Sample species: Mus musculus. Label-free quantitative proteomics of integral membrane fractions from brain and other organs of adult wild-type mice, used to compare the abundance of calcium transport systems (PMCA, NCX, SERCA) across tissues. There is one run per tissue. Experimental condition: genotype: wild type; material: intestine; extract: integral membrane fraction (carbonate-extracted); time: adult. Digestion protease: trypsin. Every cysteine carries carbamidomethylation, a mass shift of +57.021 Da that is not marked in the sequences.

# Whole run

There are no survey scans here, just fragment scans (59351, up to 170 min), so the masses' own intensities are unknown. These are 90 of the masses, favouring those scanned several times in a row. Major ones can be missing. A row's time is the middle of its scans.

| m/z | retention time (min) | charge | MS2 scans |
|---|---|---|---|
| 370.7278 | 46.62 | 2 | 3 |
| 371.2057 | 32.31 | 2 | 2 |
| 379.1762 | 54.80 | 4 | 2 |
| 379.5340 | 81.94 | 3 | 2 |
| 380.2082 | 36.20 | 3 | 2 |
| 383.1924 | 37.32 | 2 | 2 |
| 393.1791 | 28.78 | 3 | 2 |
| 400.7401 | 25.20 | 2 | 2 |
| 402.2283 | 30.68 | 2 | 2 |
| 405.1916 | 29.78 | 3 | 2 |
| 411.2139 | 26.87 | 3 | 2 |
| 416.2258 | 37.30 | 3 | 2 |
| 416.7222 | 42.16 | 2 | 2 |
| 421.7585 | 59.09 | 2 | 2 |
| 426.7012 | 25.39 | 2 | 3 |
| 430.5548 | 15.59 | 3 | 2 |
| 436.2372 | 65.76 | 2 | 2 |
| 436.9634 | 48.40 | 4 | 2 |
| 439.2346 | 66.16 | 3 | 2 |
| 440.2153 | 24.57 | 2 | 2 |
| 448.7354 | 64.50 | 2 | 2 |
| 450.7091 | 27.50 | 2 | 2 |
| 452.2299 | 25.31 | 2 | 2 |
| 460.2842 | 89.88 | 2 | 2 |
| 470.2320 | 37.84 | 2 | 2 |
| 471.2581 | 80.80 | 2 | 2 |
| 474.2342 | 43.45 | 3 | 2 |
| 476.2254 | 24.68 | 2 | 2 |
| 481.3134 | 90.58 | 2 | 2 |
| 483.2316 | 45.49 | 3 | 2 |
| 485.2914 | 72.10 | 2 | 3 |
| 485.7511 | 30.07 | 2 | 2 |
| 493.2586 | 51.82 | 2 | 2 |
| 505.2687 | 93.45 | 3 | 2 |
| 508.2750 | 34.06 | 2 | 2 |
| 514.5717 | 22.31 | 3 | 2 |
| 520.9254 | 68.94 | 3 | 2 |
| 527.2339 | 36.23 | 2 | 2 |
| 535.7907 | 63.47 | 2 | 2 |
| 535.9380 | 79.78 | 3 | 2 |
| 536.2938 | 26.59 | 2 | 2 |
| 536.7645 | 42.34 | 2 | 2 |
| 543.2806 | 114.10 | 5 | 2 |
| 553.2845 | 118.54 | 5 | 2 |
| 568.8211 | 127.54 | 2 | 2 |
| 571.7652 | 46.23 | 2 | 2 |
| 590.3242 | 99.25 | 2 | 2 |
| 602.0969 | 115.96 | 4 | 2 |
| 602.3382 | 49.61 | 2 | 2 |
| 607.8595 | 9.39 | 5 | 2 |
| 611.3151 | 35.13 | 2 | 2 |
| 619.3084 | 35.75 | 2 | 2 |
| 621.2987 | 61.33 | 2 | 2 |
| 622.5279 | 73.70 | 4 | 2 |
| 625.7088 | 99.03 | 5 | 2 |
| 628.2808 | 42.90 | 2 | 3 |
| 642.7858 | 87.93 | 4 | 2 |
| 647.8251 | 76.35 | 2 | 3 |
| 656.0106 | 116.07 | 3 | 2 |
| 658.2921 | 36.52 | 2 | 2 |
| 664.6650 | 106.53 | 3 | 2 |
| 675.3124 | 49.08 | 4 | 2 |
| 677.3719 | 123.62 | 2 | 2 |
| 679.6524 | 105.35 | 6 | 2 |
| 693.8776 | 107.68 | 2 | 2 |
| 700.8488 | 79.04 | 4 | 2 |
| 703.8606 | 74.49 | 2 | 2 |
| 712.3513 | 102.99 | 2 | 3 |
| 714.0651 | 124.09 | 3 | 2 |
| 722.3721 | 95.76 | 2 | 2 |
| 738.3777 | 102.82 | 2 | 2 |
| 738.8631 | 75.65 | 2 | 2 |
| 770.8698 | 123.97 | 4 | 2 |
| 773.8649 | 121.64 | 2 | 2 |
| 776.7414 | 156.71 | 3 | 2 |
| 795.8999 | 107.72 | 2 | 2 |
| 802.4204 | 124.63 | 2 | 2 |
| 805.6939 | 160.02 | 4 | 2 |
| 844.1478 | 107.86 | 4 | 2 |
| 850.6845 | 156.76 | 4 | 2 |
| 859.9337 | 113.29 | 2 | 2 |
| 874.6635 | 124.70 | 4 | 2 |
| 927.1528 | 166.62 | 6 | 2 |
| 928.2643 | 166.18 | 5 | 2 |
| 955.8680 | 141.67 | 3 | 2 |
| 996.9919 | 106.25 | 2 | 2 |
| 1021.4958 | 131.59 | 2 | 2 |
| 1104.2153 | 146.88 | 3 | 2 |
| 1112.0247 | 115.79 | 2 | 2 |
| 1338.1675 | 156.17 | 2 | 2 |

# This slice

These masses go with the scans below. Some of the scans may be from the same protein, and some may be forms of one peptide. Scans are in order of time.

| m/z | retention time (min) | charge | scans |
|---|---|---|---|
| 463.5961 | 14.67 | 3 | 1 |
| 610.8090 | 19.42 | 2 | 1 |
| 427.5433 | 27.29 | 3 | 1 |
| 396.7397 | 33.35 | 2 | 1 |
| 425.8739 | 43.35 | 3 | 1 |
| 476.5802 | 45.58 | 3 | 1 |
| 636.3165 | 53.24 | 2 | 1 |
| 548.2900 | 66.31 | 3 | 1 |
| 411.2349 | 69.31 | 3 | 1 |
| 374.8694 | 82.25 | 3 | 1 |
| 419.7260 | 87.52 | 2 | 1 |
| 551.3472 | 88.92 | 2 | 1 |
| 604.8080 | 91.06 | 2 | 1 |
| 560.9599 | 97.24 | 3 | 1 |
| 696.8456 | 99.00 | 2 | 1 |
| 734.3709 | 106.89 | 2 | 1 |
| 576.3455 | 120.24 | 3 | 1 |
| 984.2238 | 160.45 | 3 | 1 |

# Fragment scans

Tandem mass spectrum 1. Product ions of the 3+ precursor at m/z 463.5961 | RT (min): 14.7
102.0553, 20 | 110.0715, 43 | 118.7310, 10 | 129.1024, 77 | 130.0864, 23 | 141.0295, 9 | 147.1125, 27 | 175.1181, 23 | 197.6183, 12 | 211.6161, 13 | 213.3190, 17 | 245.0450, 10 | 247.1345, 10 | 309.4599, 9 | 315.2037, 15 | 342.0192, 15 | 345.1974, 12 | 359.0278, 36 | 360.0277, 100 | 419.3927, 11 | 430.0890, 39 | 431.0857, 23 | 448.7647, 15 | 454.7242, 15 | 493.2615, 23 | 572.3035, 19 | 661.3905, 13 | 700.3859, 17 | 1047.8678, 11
Assignments:
147.1125 → y1
315.2037 → y3
572.3035 → y6
448.7647 → y9²⁺
211.6161 → b3²⁺
493.2615 → b4
247.1345 → b4²⁺
345.1974 → b6²⁺
129.1024 → y1-H2O
130.0864 → y1-NH3
102.0553 → E immonium
110.0715 → H immonium
Suggested sequence: RQHAPVKGEAPAK
Estimated probability: 0.99
From: Nucleotide sugar transporter SLC35D1 (Slc35d1, A2AKQ0)

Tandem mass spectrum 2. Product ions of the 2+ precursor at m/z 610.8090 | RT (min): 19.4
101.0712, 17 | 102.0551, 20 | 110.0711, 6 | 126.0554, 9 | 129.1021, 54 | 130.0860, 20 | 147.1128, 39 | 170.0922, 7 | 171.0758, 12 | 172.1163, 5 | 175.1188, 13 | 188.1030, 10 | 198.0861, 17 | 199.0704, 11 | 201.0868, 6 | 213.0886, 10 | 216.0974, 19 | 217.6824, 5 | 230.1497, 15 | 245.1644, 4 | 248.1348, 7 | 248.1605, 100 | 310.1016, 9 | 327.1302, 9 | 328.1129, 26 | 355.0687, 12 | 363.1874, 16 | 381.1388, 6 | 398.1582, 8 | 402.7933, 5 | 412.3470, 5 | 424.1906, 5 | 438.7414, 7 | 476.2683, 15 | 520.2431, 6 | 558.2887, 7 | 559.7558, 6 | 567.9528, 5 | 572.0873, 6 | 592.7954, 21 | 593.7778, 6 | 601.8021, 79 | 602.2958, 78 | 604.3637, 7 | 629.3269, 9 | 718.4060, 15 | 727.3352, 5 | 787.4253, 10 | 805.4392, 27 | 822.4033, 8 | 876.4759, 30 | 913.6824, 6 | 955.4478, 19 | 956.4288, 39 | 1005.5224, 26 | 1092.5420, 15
Assignments:
147.1128 → y1
248.1605 → y2
363.1874 → y3
476.2683 → y4
604.3637 → y5
718.4060 → y6
805.4392 → y7
876.4759 → y8
438.7414 → y8²⁺
1005.5224 → y9
1092.5420 → y10
216.0974 → b2
129.1021 → y1-H2O
130.0860 → y1-NH3
230.1497 → y2-H2O
787.4253 → y7-H2O
198.0861 → b2-H2O
199.0704 → b2-NH3
327.1302 → b3-H2O
328.1129 → b3-NH3
727.3352 → b7-H2O
955.4478 → b9-H2O
956.4288 → b9-NH3
101.0712 → a1
188.1030 → a2
601.8021 → prec-H2O²⁺
602.2958 → prec-NH3²⁺
201.0868 → internal EA
102.0551 → E immonium
Suggested sequence: QSEASNKLDTK
Estimated probability: 0.99
From: Nucleotide sugar transporter SLC35D1 (Slc35d1, A2AKQ0)

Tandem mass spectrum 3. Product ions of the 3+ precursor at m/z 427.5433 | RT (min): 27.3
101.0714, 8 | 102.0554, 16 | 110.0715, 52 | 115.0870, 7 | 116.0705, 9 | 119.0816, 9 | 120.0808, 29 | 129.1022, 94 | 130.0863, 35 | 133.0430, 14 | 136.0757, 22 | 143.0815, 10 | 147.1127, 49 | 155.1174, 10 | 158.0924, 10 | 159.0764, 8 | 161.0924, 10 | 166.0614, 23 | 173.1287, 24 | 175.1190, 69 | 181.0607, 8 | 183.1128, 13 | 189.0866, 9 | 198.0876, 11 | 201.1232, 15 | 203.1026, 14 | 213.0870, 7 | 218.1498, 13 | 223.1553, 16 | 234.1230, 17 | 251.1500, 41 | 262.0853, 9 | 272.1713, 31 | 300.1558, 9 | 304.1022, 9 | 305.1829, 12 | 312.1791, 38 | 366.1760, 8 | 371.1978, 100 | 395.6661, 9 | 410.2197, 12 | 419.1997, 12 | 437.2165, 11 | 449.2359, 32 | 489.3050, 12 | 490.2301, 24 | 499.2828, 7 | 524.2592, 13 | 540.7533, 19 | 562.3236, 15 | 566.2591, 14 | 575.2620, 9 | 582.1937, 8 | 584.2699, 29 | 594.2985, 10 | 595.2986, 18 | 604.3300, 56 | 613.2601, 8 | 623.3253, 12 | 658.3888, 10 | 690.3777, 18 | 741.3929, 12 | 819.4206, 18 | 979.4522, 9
Assignments:
175.1190 → y1
312.1791 → y2
449.2359 → y3
562.3236 → y4
690.3777 → y5
819.4206 → y6
979.4522 → y7
490.2301 → y7²⁺
540.7533 → y8²⁺
584.2699 → y9²⁺
201.1232 → b2
158.0924 → y1-NH3
575.2620 → y9-H2O²⁺
183.1128 → b2-H2O
173.1287 → a2
101.0714 → Q immonium
102.0554 → E immonium
110.0715 → H immonium
133.0430 → C(cam) immonium
Suggested sequence: LSTCEQLHHR
Estimated probability: 0.99
From: Phosphatidylinositol N-acetylglucosaminyltransferase subunit Q (Pigq, Q9QYT7)
Further peaks fit a co-eluting peptide: LHDALSAK [z=2] - y1 147.1127, y2 218.1498, b2 251.1500, y3 305.1829, b3 366.1760, b4 437.2165, y5 489.3050, y6 604.3300, y7 741.3929

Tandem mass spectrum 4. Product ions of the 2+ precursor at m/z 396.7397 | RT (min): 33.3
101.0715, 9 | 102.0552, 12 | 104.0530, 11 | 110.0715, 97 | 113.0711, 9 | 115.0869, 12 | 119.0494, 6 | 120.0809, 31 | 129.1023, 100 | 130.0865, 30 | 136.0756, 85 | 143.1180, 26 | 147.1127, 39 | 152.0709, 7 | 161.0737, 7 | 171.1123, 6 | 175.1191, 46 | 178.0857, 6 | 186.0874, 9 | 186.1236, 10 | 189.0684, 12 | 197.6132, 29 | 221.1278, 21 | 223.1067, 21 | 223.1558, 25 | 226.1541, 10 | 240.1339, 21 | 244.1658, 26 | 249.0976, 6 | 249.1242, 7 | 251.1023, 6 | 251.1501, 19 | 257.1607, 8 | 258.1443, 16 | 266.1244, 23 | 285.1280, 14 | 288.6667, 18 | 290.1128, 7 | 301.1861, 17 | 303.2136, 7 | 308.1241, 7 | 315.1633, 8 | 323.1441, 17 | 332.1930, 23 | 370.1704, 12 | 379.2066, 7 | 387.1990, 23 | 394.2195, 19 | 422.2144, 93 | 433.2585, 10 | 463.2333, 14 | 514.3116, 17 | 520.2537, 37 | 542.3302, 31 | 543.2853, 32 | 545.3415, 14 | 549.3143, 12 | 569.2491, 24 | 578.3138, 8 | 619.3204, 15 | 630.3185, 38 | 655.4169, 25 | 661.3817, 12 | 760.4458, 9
Assignments:
147.1127 → y1
244.1658 → y2
301.1861 → y3
542.3302 → y6
655.4169 → y7
251.1501 → b2
379.2066 → b4
549.3143 → b6
129.1023 → y1-H2O
130.0865 → y1-NH3
226.1541 → y2-H2O
223.1558 → a2
110.0715 → H immonium
Suggested sequence: HLGALGPK
Estimated probability: 0.99
From: SID1 transmembrane family member 2 (Sidt2, Q8CIF6)

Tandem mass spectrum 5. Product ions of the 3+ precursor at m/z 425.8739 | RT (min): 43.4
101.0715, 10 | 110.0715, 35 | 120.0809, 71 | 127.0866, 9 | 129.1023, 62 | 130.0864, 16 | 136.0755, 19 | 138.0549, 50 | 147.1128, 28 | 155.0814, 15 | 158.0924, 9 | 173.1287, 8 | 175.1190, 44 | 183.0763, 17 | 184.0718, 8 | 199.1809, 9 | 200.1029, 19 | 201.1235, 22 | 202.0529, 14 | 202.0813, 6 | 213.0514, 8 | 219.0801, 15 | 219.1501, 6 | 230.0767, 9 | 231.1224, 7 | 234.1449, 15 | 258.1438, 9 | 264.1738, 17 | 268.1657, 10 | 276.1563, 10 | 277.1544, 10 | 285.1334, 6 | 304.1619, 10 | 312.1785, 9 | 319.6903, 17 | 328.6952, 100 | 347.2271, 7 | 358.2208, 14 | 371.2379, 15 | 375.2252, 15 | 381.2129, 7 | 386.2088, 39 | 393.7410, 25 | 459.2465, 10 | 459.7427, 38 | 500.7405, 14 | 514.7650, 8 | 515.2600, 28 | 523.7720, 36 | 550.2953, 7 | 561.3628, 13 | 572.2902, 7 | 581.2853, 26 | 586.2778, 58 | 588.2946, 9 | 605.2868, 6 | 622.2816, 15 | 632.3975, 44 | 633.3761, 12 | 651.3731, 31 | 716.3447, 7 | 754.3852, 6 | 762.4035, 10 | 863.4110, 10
Assignments:
175.1190 → y1
371.2379 → y3
264.1738 → y4²⁺
328.6952 → y5²⁺
386.2088 → y6²⁺
459.7427 → y7²⁺
523.7720 → y8²⁺
581.2853 → y9²⁺
230.0767 → b2
158.0924 → y1-NH3
319.6903 → y5-H2O²⁺
754.3852 → y6-NH3
514.7650 → y8-H2O²⁺
515.2600 → y8-NH3²⁺
213.0514 → b2-NH3
202.0813 → a2
101.0715 → Q immonium
120.0809 → F immonium
Suggested sequence: NDQFDERPVR
Estimated probability: 0.99
From: Phosphatidylinositol N-acetylglucosaminyltransferase subunit Q (Pigq, Q9QYT7)

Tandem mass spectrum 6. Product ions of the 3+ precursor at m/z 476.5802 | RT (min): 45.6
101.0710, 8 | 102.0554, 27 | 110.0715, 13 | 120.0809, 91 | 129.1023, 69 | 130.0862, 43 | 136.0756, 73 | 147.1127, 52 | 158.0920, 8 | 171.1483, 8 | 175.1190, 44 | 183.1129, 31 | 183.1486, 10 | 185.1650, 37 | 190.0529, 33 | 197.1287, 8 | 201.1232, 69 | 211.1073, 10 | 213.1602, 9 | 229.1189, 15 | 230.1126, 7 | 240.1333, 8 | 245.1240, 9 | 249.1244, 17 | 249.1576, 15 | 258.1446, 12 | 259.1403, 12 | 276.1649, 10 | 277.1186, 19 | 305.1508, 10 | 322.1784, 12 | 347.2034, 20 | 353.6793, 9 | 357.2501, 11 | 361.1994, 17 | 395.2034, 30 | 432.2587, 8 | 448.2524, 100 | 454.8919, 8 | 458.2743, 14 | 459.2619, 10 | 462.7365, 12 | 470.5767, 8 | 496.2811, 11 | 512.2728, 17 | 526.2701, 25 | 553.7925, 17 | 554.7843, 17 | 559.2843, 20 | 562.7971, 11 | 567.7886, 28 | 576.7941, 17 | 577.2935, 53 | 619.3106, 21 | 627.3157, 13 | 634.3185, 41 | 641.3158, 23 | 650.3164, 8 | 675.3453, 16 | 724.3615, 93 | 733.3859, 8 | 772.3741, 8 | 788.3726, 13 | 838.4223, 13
Assignments:
147.1127 → y1
395.2034 → b6²⁺
526.2701 → b8²⁺
576.7941 → b9²⁺
641.3158 → b10²⁺
129.1023 → y1-H2O
130.0862 → y1-NH3
258.1446 → y2-H2O
627.3157 → y10-H2O²⁺
772.3741 → b6-NH3
567.7886 → b9-H2O²⁺
470.5767 → prec-H2O³⁺
102.0554 → E immonium
120.0809 → F immonium
136.0756 → Y immonium
Suggested sequence: RRFEAEYVTEK
Estimated probability: 0.90
From: Motile sperm domain-containing protein 2 (Mospd2, Q9CWP6)

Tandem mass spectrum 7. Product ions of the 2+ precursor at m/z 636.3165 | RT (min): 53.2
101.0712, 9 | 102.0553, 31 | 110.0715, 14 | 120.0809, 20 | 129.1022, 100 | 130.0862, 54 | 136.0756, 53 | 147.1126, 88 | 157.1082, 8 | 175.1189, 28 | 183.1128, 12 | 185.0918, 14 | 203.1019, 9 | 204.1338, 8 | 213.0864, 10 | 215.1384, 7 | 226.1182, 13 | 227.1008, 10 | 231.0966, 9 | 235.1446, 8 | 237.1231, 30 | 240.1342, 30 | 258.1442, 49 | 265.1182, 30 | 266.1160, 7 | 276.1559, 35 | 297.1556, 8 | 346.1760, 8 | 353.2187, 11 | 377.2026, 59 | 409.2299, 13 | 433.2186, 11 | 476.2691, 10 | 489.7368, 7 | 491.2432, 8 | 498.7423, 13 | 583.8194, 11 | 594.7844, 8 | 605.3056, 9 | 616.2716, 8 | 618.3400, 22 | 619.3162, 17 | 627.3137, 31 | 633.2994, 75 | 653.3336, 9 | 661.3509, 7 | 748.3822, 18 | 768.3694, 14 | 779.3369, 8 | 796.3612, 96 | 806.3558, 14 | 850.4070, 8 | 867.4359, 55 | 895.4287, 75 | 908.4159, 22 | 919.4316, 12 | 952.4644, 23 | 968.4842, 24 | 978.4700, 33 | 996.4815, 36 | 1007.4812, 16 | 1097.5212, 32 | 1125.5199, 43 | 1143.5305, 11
Assignments:
147.1126 → y1
276.1559 → y2
377.2026 → y3
476.2691 → y4
768.3694 → y6
433.2186 → b3
633.2994 → b5
796.3612 → b6
895.4287 → b7
996.4815 → b8
498.7423 → b8²⁺
1125.5199 → b9
129.1022 → y1-H2O
130.0862 → y1-NH3
258.1442 → y2-H2O
1097.5212 → y9-H2O
616.2716 → b5-NH3
779.3369 → b6-NH3
978.4700 → b8-H2O
489.7368 → b8-H2O²⁺
605.3056 → a5
867.4359 → a7
968.4842 → a8
627.3137 → prec-H2O²⁺
203.1019 → internal TE-CO
213.0864 → internal TE-H2O
231.0966 → internal TE
102.0553 → E immonium
120.0809 → F immonium
136.0756 → Y immonium
Suggested sequence: RFEAEYVTEK
Estimated probability: 0.99
From: Motile sperm domain-containing protein 2 (Mospd2, Q9CWP6)

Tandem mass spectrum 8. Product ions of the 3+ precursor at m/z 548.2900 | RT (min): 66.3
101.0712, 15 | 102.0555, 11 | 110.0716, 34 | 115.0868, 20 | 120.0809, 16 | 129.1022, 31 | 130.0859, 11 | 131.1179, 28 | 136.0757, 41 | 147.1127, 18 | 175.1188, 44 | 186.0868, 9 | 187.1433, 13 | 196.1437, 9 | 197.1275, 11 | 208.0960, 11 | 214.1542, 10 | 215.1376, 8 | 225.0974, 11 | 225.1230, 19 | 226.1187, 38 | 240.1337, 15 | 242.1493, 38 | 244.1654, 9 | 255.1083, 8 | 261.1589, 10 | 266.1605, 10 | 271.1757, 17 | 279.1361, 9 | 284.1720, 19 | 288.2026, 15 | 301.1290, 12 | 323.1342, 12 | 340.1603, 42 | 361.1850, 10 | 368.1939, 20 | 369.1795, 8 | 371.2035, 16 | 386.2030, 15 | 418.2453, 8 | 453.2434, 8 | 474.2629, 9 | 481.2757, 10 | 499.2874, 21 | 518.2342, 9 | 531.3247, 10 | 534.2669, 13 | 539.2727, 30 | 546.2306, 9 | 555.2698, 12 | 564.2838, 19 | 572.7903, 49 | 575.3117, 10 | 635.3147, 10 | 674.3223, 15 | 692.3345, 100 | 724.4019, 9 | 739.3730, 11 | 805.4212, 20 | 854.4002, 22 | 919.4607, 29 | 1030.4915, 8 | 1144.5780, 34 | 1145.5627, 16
Assignments:
147.1127 → y1
284.1720 → y2
371.2035 → y3
534.2669 → y4
635.3147 → y5
692.3345 → y6
805.4212 → y7
919.4607 → y8
1144.5780 → y10
572.7903 → y10²⁺
242.1493 → b2
386.2030 → b4
499.2874 → b5
724.4019 → b7
129.1022 → y1-H2O
130.0859 → y1-NH3
266.1605 → y2-H2O
674.3223 → y6-H2O
1030.4915 → y9-NH3
225.1230 → b2-NH3
368.1939 → b4-H2O
369.1795 → b4-NH3
481.2757 → b5-H2O
214.1542 → a2
271.1757 → a3
186.0868 → internal QG
225.0974 → internal SH
226.1187 → internal PQ
340.1603 → internal PQN
453.2434 → internal LPQN
101.0712 → Q immonium
110.0716 → H immonium
136.0757 → Y immonium
Suggested sequence: IQGSLPQNIGTYSHK
Estimated probability: 0.99
From: ISEC1 protein, intestinal secretory cell protein 1 (Cd200l1, A0A077K8V5)

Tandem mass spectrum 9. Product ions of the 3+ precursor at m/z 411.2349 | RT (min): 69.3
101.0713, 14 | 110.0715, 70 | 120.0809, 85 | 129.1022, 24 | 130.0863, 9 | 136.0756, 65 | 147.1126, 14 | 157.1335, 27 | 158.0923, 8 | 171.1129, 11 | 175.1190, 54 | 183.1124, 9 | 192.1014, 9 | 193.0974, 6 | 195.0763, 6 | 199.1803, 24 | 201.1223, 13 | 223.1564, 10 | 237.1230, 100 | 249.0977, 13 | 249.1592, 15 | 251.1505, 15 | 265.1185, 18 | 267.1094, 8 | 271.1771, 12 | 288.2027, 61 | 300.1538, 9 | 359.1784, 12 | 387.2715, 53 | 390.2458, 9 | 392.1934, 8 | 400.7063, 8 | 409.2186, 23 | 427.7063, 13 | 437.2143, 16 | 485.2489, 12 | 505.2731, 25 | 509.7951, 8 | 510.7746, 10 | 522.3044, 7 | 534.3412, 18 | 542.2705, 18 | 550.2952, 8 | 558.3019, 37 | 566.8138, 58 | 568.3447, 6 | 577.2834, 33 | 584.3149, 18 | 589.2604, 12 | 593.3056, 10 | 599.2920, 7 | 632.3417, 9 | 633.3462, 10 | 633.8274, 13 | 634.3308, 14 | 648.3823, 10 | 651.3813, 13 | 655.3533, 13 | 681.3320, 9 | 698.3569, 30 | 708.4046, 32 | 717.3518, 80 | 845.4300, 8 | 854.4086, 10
Assignments:
175.1190 → y1
288.2027 → y2
387.2715 → y3
534.3412 → y4
648.3823 → y5
509.7951 → y8²⁺
566.8138 → y9²⁺
584.3149 → b5
698.3569 → b6
845.4300 → b7
158.0923 → y1-NH3
271.1771 → y2-NH3
558.3019 → y9-NH3²⁺
681.3320 → b6-NH3
485.2489 → internal NRVD
120.0809 → F immonium
Suggested sequence: VNRVDNFVLR
Estimated probability: 0.99
From: SID1 transmembrane family member 2 (Sidt2, Q8CIF6)
Further peaks fit a co-eluting peptide: TYIIGELHPDDRSK [z=4] - y1 147.1126, b2 265.1185, y3 390.2458, y4 505.2731, y6 717.3518, y7 854.4086

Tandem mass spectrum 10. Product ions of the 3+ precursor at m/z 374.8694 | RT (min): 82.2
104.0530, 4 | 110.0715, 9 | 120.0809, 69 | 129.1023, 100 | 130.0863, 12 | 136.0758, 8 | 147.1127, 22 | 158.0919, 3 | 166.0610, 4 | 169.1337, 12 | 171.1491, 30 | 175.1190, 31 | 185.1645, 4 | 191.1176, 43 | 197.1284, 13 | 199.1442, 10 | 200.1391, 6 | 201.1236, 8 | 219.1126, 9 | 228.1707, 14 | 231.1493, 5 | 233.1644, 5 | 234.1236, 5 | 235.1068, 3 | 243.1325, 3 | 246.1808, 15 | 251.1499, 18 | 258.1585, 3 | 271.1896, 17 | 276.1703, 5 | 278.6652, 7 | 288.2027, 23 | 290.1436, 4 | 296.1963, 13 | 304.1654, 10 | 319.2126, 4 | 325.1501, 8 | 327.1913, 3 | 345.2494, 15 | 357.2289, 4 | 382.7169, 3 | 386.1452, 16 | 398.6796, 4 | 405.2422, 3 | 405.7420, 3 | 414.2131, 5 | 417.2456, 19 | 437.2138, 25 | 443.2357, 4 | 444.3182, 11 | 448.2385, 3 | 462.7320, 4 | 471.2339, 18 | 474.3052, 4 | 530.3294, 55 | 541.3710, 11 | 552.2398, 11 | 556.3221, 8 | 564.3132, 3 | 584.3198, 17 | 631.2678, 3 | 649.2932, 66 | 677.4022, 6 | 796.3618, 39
Assignments:
175.1190 → y1
290.1436 → y2
437.2138 → y3
219.1126 → y3²⁺
552.2398 → y4
649.2932 → y5
325.1501 → y5²⁺
796.3618 → y6
398.6796 → y6²⁺
462.7320 → y7²⁺
199.1442 → b2
474.3052 → b4
158.0919 → y1-NH3
171.1491 → a2
120.0809 → F immonium
Suggested sequence: VVKFPDFDR
Estimated probability: 0.99
From: Nucleotide sugar transporter SLC35D1 (Slc35d1, A2AKQ0)
Further peaks fit a co-eluting peptide: LHYGLPVVVK [z=3] - y1 147.1127, y2 246.1808, b2 251.1499, y3 345.2494, b3 414.2131, y4 444.3182, b4 471.2339, y5 541.3710, b5 584.3198

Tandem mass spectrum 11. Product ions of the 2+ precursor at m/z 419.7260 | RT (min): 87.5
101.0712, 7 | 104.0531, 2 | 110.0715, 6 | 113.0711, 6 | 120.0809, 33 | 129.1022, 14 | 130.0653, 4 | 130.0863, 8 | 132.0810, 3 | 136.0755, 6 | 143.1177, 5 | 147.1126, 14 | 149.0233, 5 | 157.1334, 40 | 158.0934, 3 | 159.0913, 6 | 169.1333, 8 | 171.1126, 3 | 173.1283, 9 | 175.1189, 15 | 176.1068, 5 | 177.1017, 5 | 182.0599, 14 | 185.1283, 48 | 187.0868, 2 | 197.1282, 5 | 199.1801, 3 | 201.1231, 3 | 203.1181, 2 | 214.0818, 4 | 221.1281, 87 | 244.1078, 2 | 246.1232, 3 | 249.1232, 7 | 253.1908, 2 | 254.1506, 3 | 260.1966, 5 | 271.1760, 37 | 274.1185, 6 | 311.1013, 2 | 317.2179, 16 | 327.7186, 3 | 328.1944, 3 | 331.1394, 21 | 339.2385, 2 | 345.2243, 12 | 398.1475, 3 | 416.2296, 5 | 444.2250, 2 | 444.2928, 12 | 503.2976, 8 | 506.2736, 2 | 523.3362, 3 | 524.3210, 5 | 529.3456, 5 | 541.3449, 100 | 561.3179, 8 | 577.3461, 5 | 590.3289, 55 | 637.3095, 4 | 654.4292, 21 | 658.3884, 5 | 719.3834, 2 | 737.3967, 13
Assignments:
147.1126 → y1
260.1966 → y2
317.2179 → y3
503.2976 → y4
590.3289 → y5
737.3967 → y6
249.1232 → b2
129.1022 → y1-H2O
130.0863 → y1-NH3
719.3834 → y6-H2O
221.1281 → a2
331.1394 → internal SWG
444.2250 → internal SWGI
120.0809 → F immonium
159.0913 → W immonium
Suggested sequence: TFSWGIK
Estimated probability: 0.99
From: Nucleotide sugar transporter SLC35D1 (Slc35d1, A2AKQ0)
Further peaks fit a co-eluting peptide: ALLPVGIR [z=2] - y1 175.1189, b2 185.1283, y3 345.2243, y4 444.2928, y5 541.3449, y6 654.4292

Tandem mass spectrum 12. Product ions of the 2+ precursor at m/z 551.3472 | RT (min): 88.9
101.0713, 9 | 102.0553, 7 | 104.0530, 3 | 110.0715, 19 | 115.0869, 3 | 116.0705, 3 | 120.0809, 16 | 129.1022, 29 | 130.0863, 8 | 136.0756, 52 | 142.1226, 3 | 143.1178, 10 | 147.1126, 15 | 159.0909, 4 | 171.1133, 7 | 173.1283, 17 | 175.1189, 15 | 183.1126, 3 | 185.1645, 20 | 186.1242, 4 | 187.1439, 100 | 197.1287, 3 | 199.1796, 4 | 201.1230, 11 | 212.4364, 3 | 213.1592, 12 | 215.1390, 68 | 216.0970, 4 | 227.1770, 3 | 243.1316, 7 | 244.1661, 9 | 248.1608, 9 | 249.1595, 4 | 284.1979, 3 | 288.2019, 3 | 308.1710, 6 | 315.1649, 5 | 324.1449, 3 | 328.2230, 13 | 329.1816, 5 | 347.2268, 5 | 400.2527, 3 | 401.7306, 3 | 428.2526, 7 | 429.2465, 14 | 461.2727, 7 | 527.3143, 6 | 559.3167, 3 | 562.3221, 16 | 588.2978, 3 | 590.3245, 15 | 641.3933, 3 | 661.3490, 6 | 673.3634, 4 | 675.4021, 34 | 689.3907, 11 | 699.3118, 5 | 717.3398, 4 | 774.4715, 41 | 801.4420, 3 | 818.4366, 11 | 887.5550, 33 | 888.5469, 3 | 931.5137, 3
Assignments:
147.1126 → y1
248.1608 → y2
347.2268 → y3
461.2727 → y4
562.3221 → y5
675.4021 → y6
774.4715 → y7
887.5550 → y8
215.1390 → b2
328.2230 → b3
129.1022 → y1-H2O
130.0863 → y1-NH3
197.1287 → b2-H2O
187.1439 → a2
173.1283 → internal VT-CO
183.1126 → internal VT-H2O
185.1645 → internal IV-CO
199.1796 → internal LI-CO
201.1230 → internal VT
213.1592 → internal IV
216.0970 → internal TN
227.1770 → internal LI
315.1649 → internal TNV
329.1816 → internal LTN
428.2526 → internal VLTN
Suggested sequence: TLIVLTNVTK
Estimated probability: 0.99
From: Motile sperm domain-containing protein 2 (Mospd2, Q9CWP6)

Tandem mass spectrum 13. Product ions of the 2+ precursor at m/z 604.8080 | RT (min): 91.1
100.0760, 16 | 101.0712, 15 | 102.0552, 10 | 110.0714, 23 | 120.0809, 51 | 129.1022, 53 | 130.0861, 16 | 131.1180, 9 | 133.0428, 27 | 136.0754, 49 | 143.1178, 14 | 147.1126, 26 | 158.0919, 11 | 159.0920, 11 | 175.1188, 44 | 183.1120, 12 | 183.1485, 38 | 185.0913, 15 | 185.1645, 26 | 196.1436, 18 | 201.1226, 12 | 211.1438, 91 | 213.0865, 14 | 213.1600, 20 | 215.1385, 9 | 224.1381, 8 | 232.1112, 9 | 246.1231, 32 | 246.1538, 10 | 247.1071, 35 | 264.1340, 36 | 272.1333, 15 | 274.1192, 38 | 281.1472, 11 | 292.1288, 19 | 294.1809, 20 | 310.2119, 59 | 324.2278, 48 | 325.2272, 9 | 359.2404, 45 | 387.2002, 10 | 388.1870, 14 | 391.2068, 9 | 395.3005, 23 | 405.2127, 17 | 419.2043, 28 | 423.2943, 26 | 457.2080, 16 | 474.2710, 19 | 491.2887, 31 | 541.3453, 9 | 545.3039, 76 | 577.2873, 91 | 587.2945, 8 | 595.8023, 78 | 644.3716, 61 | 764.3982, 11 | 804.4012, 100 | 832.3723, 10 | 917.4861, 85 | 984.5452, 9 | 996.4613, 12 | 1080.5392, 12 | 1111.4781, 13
Assignments:
175.1188 → y1
246.1538 → y2
359.2404 → y3
474.2710 → y4
545.3039 → y5
644.3716 → y6
804.4012 → y7
917.4861 → y8
1080.5392 → y9
292.1288 → b2
405.2127 → b3
158.0919 → y1-NH3
274.1192 → b2-H2O
387.2002 → b3-H2O
388.1870 → b3-NH3
832.3723 → b7-H2O
101.0712 → a1
264.1340 → a2
595.8023 → prec-H2O²⁺
133.0428 → C(cam) immonium
136.0754 → Y immonium
Suggested sequence: QYLCVADLAR
Estimated probability: 0.99
From: SID1 transmembrane family member 2 (Sidt2, Q8CIF6)

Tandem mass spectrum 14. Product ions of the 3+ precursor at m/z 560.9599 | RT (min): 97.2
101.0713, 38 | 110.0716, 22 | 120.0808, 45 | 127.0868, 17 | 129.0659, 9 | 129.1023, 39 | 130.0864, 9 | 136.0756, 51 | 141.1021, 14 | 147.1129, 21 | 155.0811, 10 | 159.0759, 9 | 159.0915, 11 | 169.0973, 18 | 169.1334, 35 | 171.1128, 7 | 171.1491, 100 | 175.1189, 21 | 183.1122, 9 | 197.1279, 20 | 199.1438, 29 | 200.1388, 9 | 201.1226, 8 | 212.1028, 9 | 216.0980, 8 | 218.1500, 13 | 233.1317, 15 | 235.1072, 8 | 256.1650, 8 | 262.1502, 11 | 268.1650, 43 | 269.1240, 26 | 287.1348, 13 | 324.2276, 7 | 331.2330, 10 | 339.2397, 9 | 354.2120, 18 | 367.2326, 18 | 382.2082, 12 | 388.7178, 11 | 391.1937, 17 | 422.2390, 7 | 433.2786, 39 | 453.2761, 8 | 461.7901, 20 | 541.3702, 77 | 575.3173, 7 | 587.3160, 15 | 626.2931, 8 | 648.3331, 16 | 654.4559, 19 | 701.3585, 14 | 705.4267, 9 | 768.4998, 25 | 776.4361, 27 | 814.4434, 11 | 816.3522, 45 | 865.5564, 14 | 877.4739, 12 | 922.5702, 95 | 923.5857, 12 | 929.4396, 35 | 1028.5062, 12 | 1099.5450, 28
Assignments:
175.1189 → y1
816.3522 → y6
929.4396 → y7
1028.5062 → y8
1099.5450 → y9
648.3331 → y11²⁺
159.0759 → b2
287.1348 → b3
269.1240 → b3-H2O
101.0713 → Q immonium
110.0716 → H immonium
159.0915 → W immonium
Suggested sequence: ASQVPVAVLGTWCHR
Estimated probability: 0.99
From: Phosphatidylinositol N-acetylglucosaminyltransferase subunit Q (Pigq, Q9QYT7)
Further peaks fit a co-eluting peptide: VVGPNLPILAK [z=2] - y1 147.1129, b2 199.1438, y2 218.1500, b3 256.1650, y3 331.2330, y5 541.3702, y6 654.4559, y7 768.4998, y9 922.5702

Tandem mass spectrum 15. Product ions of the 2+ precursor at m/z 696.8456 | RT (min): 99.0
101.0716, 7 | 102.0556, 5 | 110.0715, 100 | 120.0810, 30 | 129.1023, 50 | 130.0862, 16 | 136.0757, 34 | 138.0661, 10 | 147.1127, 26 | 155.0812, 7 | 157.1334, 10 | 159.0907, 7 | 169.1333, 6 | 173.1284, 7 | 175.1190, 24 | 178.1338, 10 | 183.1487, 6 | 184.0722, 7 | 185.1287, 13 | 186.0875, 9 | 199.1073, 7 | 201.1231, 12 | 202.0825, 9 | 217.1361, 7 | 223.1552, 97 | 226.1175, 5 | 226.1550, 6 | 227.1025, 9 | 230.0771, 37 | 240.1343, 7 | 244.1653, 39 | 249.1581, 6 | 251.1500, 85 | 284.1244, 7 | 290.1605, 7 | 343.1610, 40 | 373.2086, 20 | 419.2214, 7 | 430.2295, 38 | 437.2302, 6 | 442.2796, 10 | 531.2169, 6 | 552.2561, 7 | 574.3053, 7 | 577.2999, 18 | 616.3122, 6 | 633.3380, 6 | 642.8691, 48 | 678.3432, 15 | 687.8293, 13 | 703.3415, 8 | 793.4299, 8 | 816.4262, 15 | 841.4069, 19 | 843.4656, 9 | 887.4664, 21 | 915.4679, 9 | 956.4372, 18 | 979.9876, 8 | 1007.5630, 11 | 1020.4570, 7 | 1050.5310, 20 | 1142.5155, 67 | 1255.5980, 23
Assignments:
147.1127 → y1
244.1653 → y2
574.3053 → y5
703.3415 → y6
816.4262 → y7
887.4664 → y8
1050.5310 → y9
230.0771 → b2
343.1610 → b3
129.1023 → y1-H2O
130.0862 → y1-NH3
226.1550 → y2-H2O
202.0825 → a2
102.0556 → E immonium
136.0757 → Y immonium
Suggested sequence: NDLYALECGIPK
Estimated probability: 0.99
From: SID1 transmembrane family member 2 (Sidt2, Q8CIF6)

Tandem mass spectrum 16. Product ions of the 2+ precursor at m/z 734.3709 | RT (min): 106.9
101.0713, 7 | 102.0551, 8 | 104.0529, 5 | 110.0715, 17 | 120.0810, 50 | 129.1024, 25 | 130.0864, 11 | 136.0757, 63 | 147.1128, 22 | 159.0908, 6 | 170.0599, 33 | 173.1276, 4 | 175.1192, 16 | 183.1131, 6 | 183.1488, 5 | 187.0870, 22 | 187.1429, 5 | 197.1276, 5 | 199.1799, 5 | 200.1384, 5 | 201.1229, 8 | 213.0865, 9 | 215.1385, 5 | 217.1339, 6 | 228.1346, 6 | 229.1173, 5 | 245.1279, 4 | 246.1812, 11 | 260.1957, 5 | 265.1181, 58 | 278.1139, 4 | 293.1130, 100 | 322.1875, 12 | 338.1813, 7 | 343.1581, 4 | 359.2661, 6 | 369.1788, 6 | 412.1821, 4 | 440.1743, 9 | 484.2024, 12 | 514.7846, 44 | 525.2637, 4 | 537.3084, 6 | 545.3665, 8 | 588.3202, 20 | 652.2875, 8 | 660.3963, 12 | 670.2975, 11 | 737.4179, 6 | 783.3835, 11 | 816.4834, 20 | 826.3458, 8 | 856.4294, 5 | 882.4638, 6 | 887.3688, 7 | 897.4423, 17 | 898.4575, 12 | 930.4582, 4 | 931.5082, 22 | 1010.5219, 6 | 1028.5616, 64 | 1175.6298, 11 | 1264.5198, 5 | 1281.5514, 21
Assignments:
147.1128 → y1
246.1812 → y2
359.2661 → y3
545.3665 → y5
660.3963 → y6
816.4834 → y8
931.5082 → y9
1028.5616 → y10
514.7846 → y10²⁺
1175.6298 → y11
588.3202 → y11²⁺
293.1130 → b2
129.1024 → y1-H2O
130.0864 → y1-NH3
322.1875 → y6-NH3²⁺
265.1181 → a2
412.1821 → a3
213.0865 → internal PD
217.1339 → internal FP-CO
245.1279 → internal FP
369.1788 → internal PDGV
484.2024 → internal PDGVD
102.0551 → E immonium
120.0810 → F immonium
136.0757 → Y immonium
Suggested sequence: YEFPDGVDSVIVK
Estimated probability: 0.99
From: SID1 transmembrane family member 2 (Sidt2, Q8CIF6)

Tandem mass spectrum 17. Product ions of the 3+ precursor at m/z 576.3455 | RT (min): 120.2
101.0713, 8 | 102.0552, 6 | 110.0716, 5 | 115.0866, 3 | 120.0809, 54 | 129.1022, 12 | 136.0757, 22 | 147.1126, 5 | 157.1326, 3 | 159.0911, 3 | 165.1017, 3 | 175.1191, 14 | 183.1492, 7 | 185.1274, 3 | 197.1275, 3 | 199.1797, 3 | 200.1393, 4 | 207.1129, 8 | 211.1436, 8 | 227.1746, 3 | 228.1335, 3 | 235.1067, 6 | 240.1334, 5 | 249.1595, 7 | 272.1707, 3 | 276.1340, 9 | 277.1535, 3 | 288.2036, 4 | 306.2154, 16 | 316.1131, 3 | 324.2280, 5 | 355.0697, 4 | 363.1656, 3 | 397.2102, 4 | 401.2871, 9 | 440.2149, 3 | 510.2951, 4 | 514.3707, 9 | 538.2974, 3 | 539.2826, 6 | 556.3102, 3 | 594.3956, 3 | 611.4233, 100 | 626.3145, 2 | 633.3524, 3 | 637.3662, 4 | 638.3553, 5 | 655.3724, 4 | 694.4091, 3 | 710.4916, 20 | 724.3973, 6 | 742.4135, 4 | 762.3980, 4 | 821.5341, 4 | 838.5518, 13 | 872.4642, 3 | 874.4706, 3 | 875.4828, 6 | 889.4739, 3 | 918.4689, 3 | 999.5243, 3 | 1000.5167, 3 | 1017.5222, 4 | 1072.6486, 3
Assignments:
175.1191 → y1
288.2036 → y2
401.2871 → y3
514.3707 → y4
611.4233 → y5
306.2154 → y5²⁺
710.4916 → y6
838.5518 → y7
1072.6486 → y9
556.3102 → b5
655.3724 → b6
742.4135 → b7
889.4739 → b8
594.3956 → y5-NH3
821.5341 → y7-NH3
240.1334 → b2-NH3
120.0809 → b2-H2O²⁺
440.2149 → b4-NH3
538.2974 → b5-H2O
539.2826 → b5-NH3
637.3662 → b6-H2O
638.3553 → b6-NH3
724.3973 → b7-H2O
999.5243 → b9-H2O
1000.5167 → b9-NH3
101.0713 → a1
183.1492 → internal PL-CO
197.1275 → internal VP
199.1797 → internal LI-CO
200.1393 → internal QV-CO
207.1129 → internal SF-CO
211.1436 → internal PL
227.1746 → internal LI
228.1335 → internal QV
235.1067 → internal SF
276.1340 → internal FQ
324.2280 → internal PLI
363.1656 → internal SFQ
102.0552 → E immonium
Suggested sequence: QKEAVVSFQVPLILR
Estimated probability: 0.99
From: SID1 transmembrane family member 2 (Sidt2, Q8CIF6)

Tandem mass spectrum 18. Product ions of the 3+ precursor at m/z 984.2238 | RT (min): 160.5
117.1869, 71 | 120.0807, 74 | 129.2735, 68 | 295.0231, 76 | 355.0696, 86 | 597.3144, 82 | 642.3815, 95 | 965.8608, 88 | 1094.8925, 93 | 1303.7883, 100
Assignments: none
Suggested sequence: no peptide assigned

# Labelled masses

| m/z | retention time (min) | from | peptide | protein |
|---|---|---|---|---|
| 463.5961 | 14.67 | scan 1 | RQHAPVKGEAPAK | Slc35d1 |
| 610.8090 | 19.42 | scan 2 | QSEASNKLDTK | Slc35d1 |
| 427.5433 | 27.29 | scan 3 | LSTCEQLHHR | Pigq |
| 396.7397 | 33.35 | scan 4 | HLGALGPK | Sidt2 |
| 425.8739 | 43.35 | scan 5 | NDQFDERPVR | Pigq |
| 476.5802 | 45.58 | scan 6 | RRFEAEYVTEK | Mospd2 |
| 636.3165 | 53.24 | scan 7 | RFEAEYVTEK | Mospd2 |
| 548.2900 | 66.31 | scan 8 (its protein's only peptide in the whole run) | IQGSLPQNIGTYSHK | Cd200l1 (rests on one peptide) |
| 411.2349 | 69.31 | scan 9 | VNRVDNFVLR | Sidt2 |
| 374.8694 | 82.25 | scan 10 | VVKFPDFDR | Slc35d1 |
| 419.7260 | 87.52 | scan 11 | TFSWGIK | Slc35d1 |
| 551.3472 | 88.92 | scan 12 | TLIVLTNVTK | Mospd2 |
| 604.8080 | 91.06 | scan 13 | QYLCVADLAR | Sidt2 |
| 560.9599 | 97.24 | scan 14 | ASQVPVAVLGTWCHR | Pigq |
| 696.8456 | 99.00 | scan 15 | NDLYALECGIPK | Sidt2 |
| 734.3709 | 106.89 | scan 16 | YEFPDGVDSVIVK | Sidt2 |
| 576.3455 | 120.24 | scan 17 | QKEAVVSFQVPLILR | Sidt2 |
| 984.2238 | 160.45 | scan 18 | unassigned | - |

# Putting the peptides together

- Scans 1, 2, 10 and 11: 4 peptides of Nucleotide sugar transporter SLC35D1 (Slc35d1, A2AKQ0). These scans cover residues 7-19, 95-103, 157-163 and 340-350 of its 355 residues.
- Scans 3, 5 and 14: 3 peptides of Phosphatidylinositol N-acetylglucosaminyltransferase subunit Q (Pigq, Q9QYT7). These scans cover residues 55-69, 178-187 and 244-253 of its 581 residues.
- Scans 4, 9, 13, 15, 16 and 17: 6 peptides of SID1 transmembrane family member 2 (Sidt2, Q8CIF6). These scans cover residues 19-26, 86-100, 148-157, 176-188, 427-436 and 534-545 of its 832 residues.
- Scans 6, 7 and 12: 3 peptides of Motile sperm domain-containing protein 2 (Mospd2, Q9CWP6). These scans cover residues 18-28 and 348-357 of its 518 residues.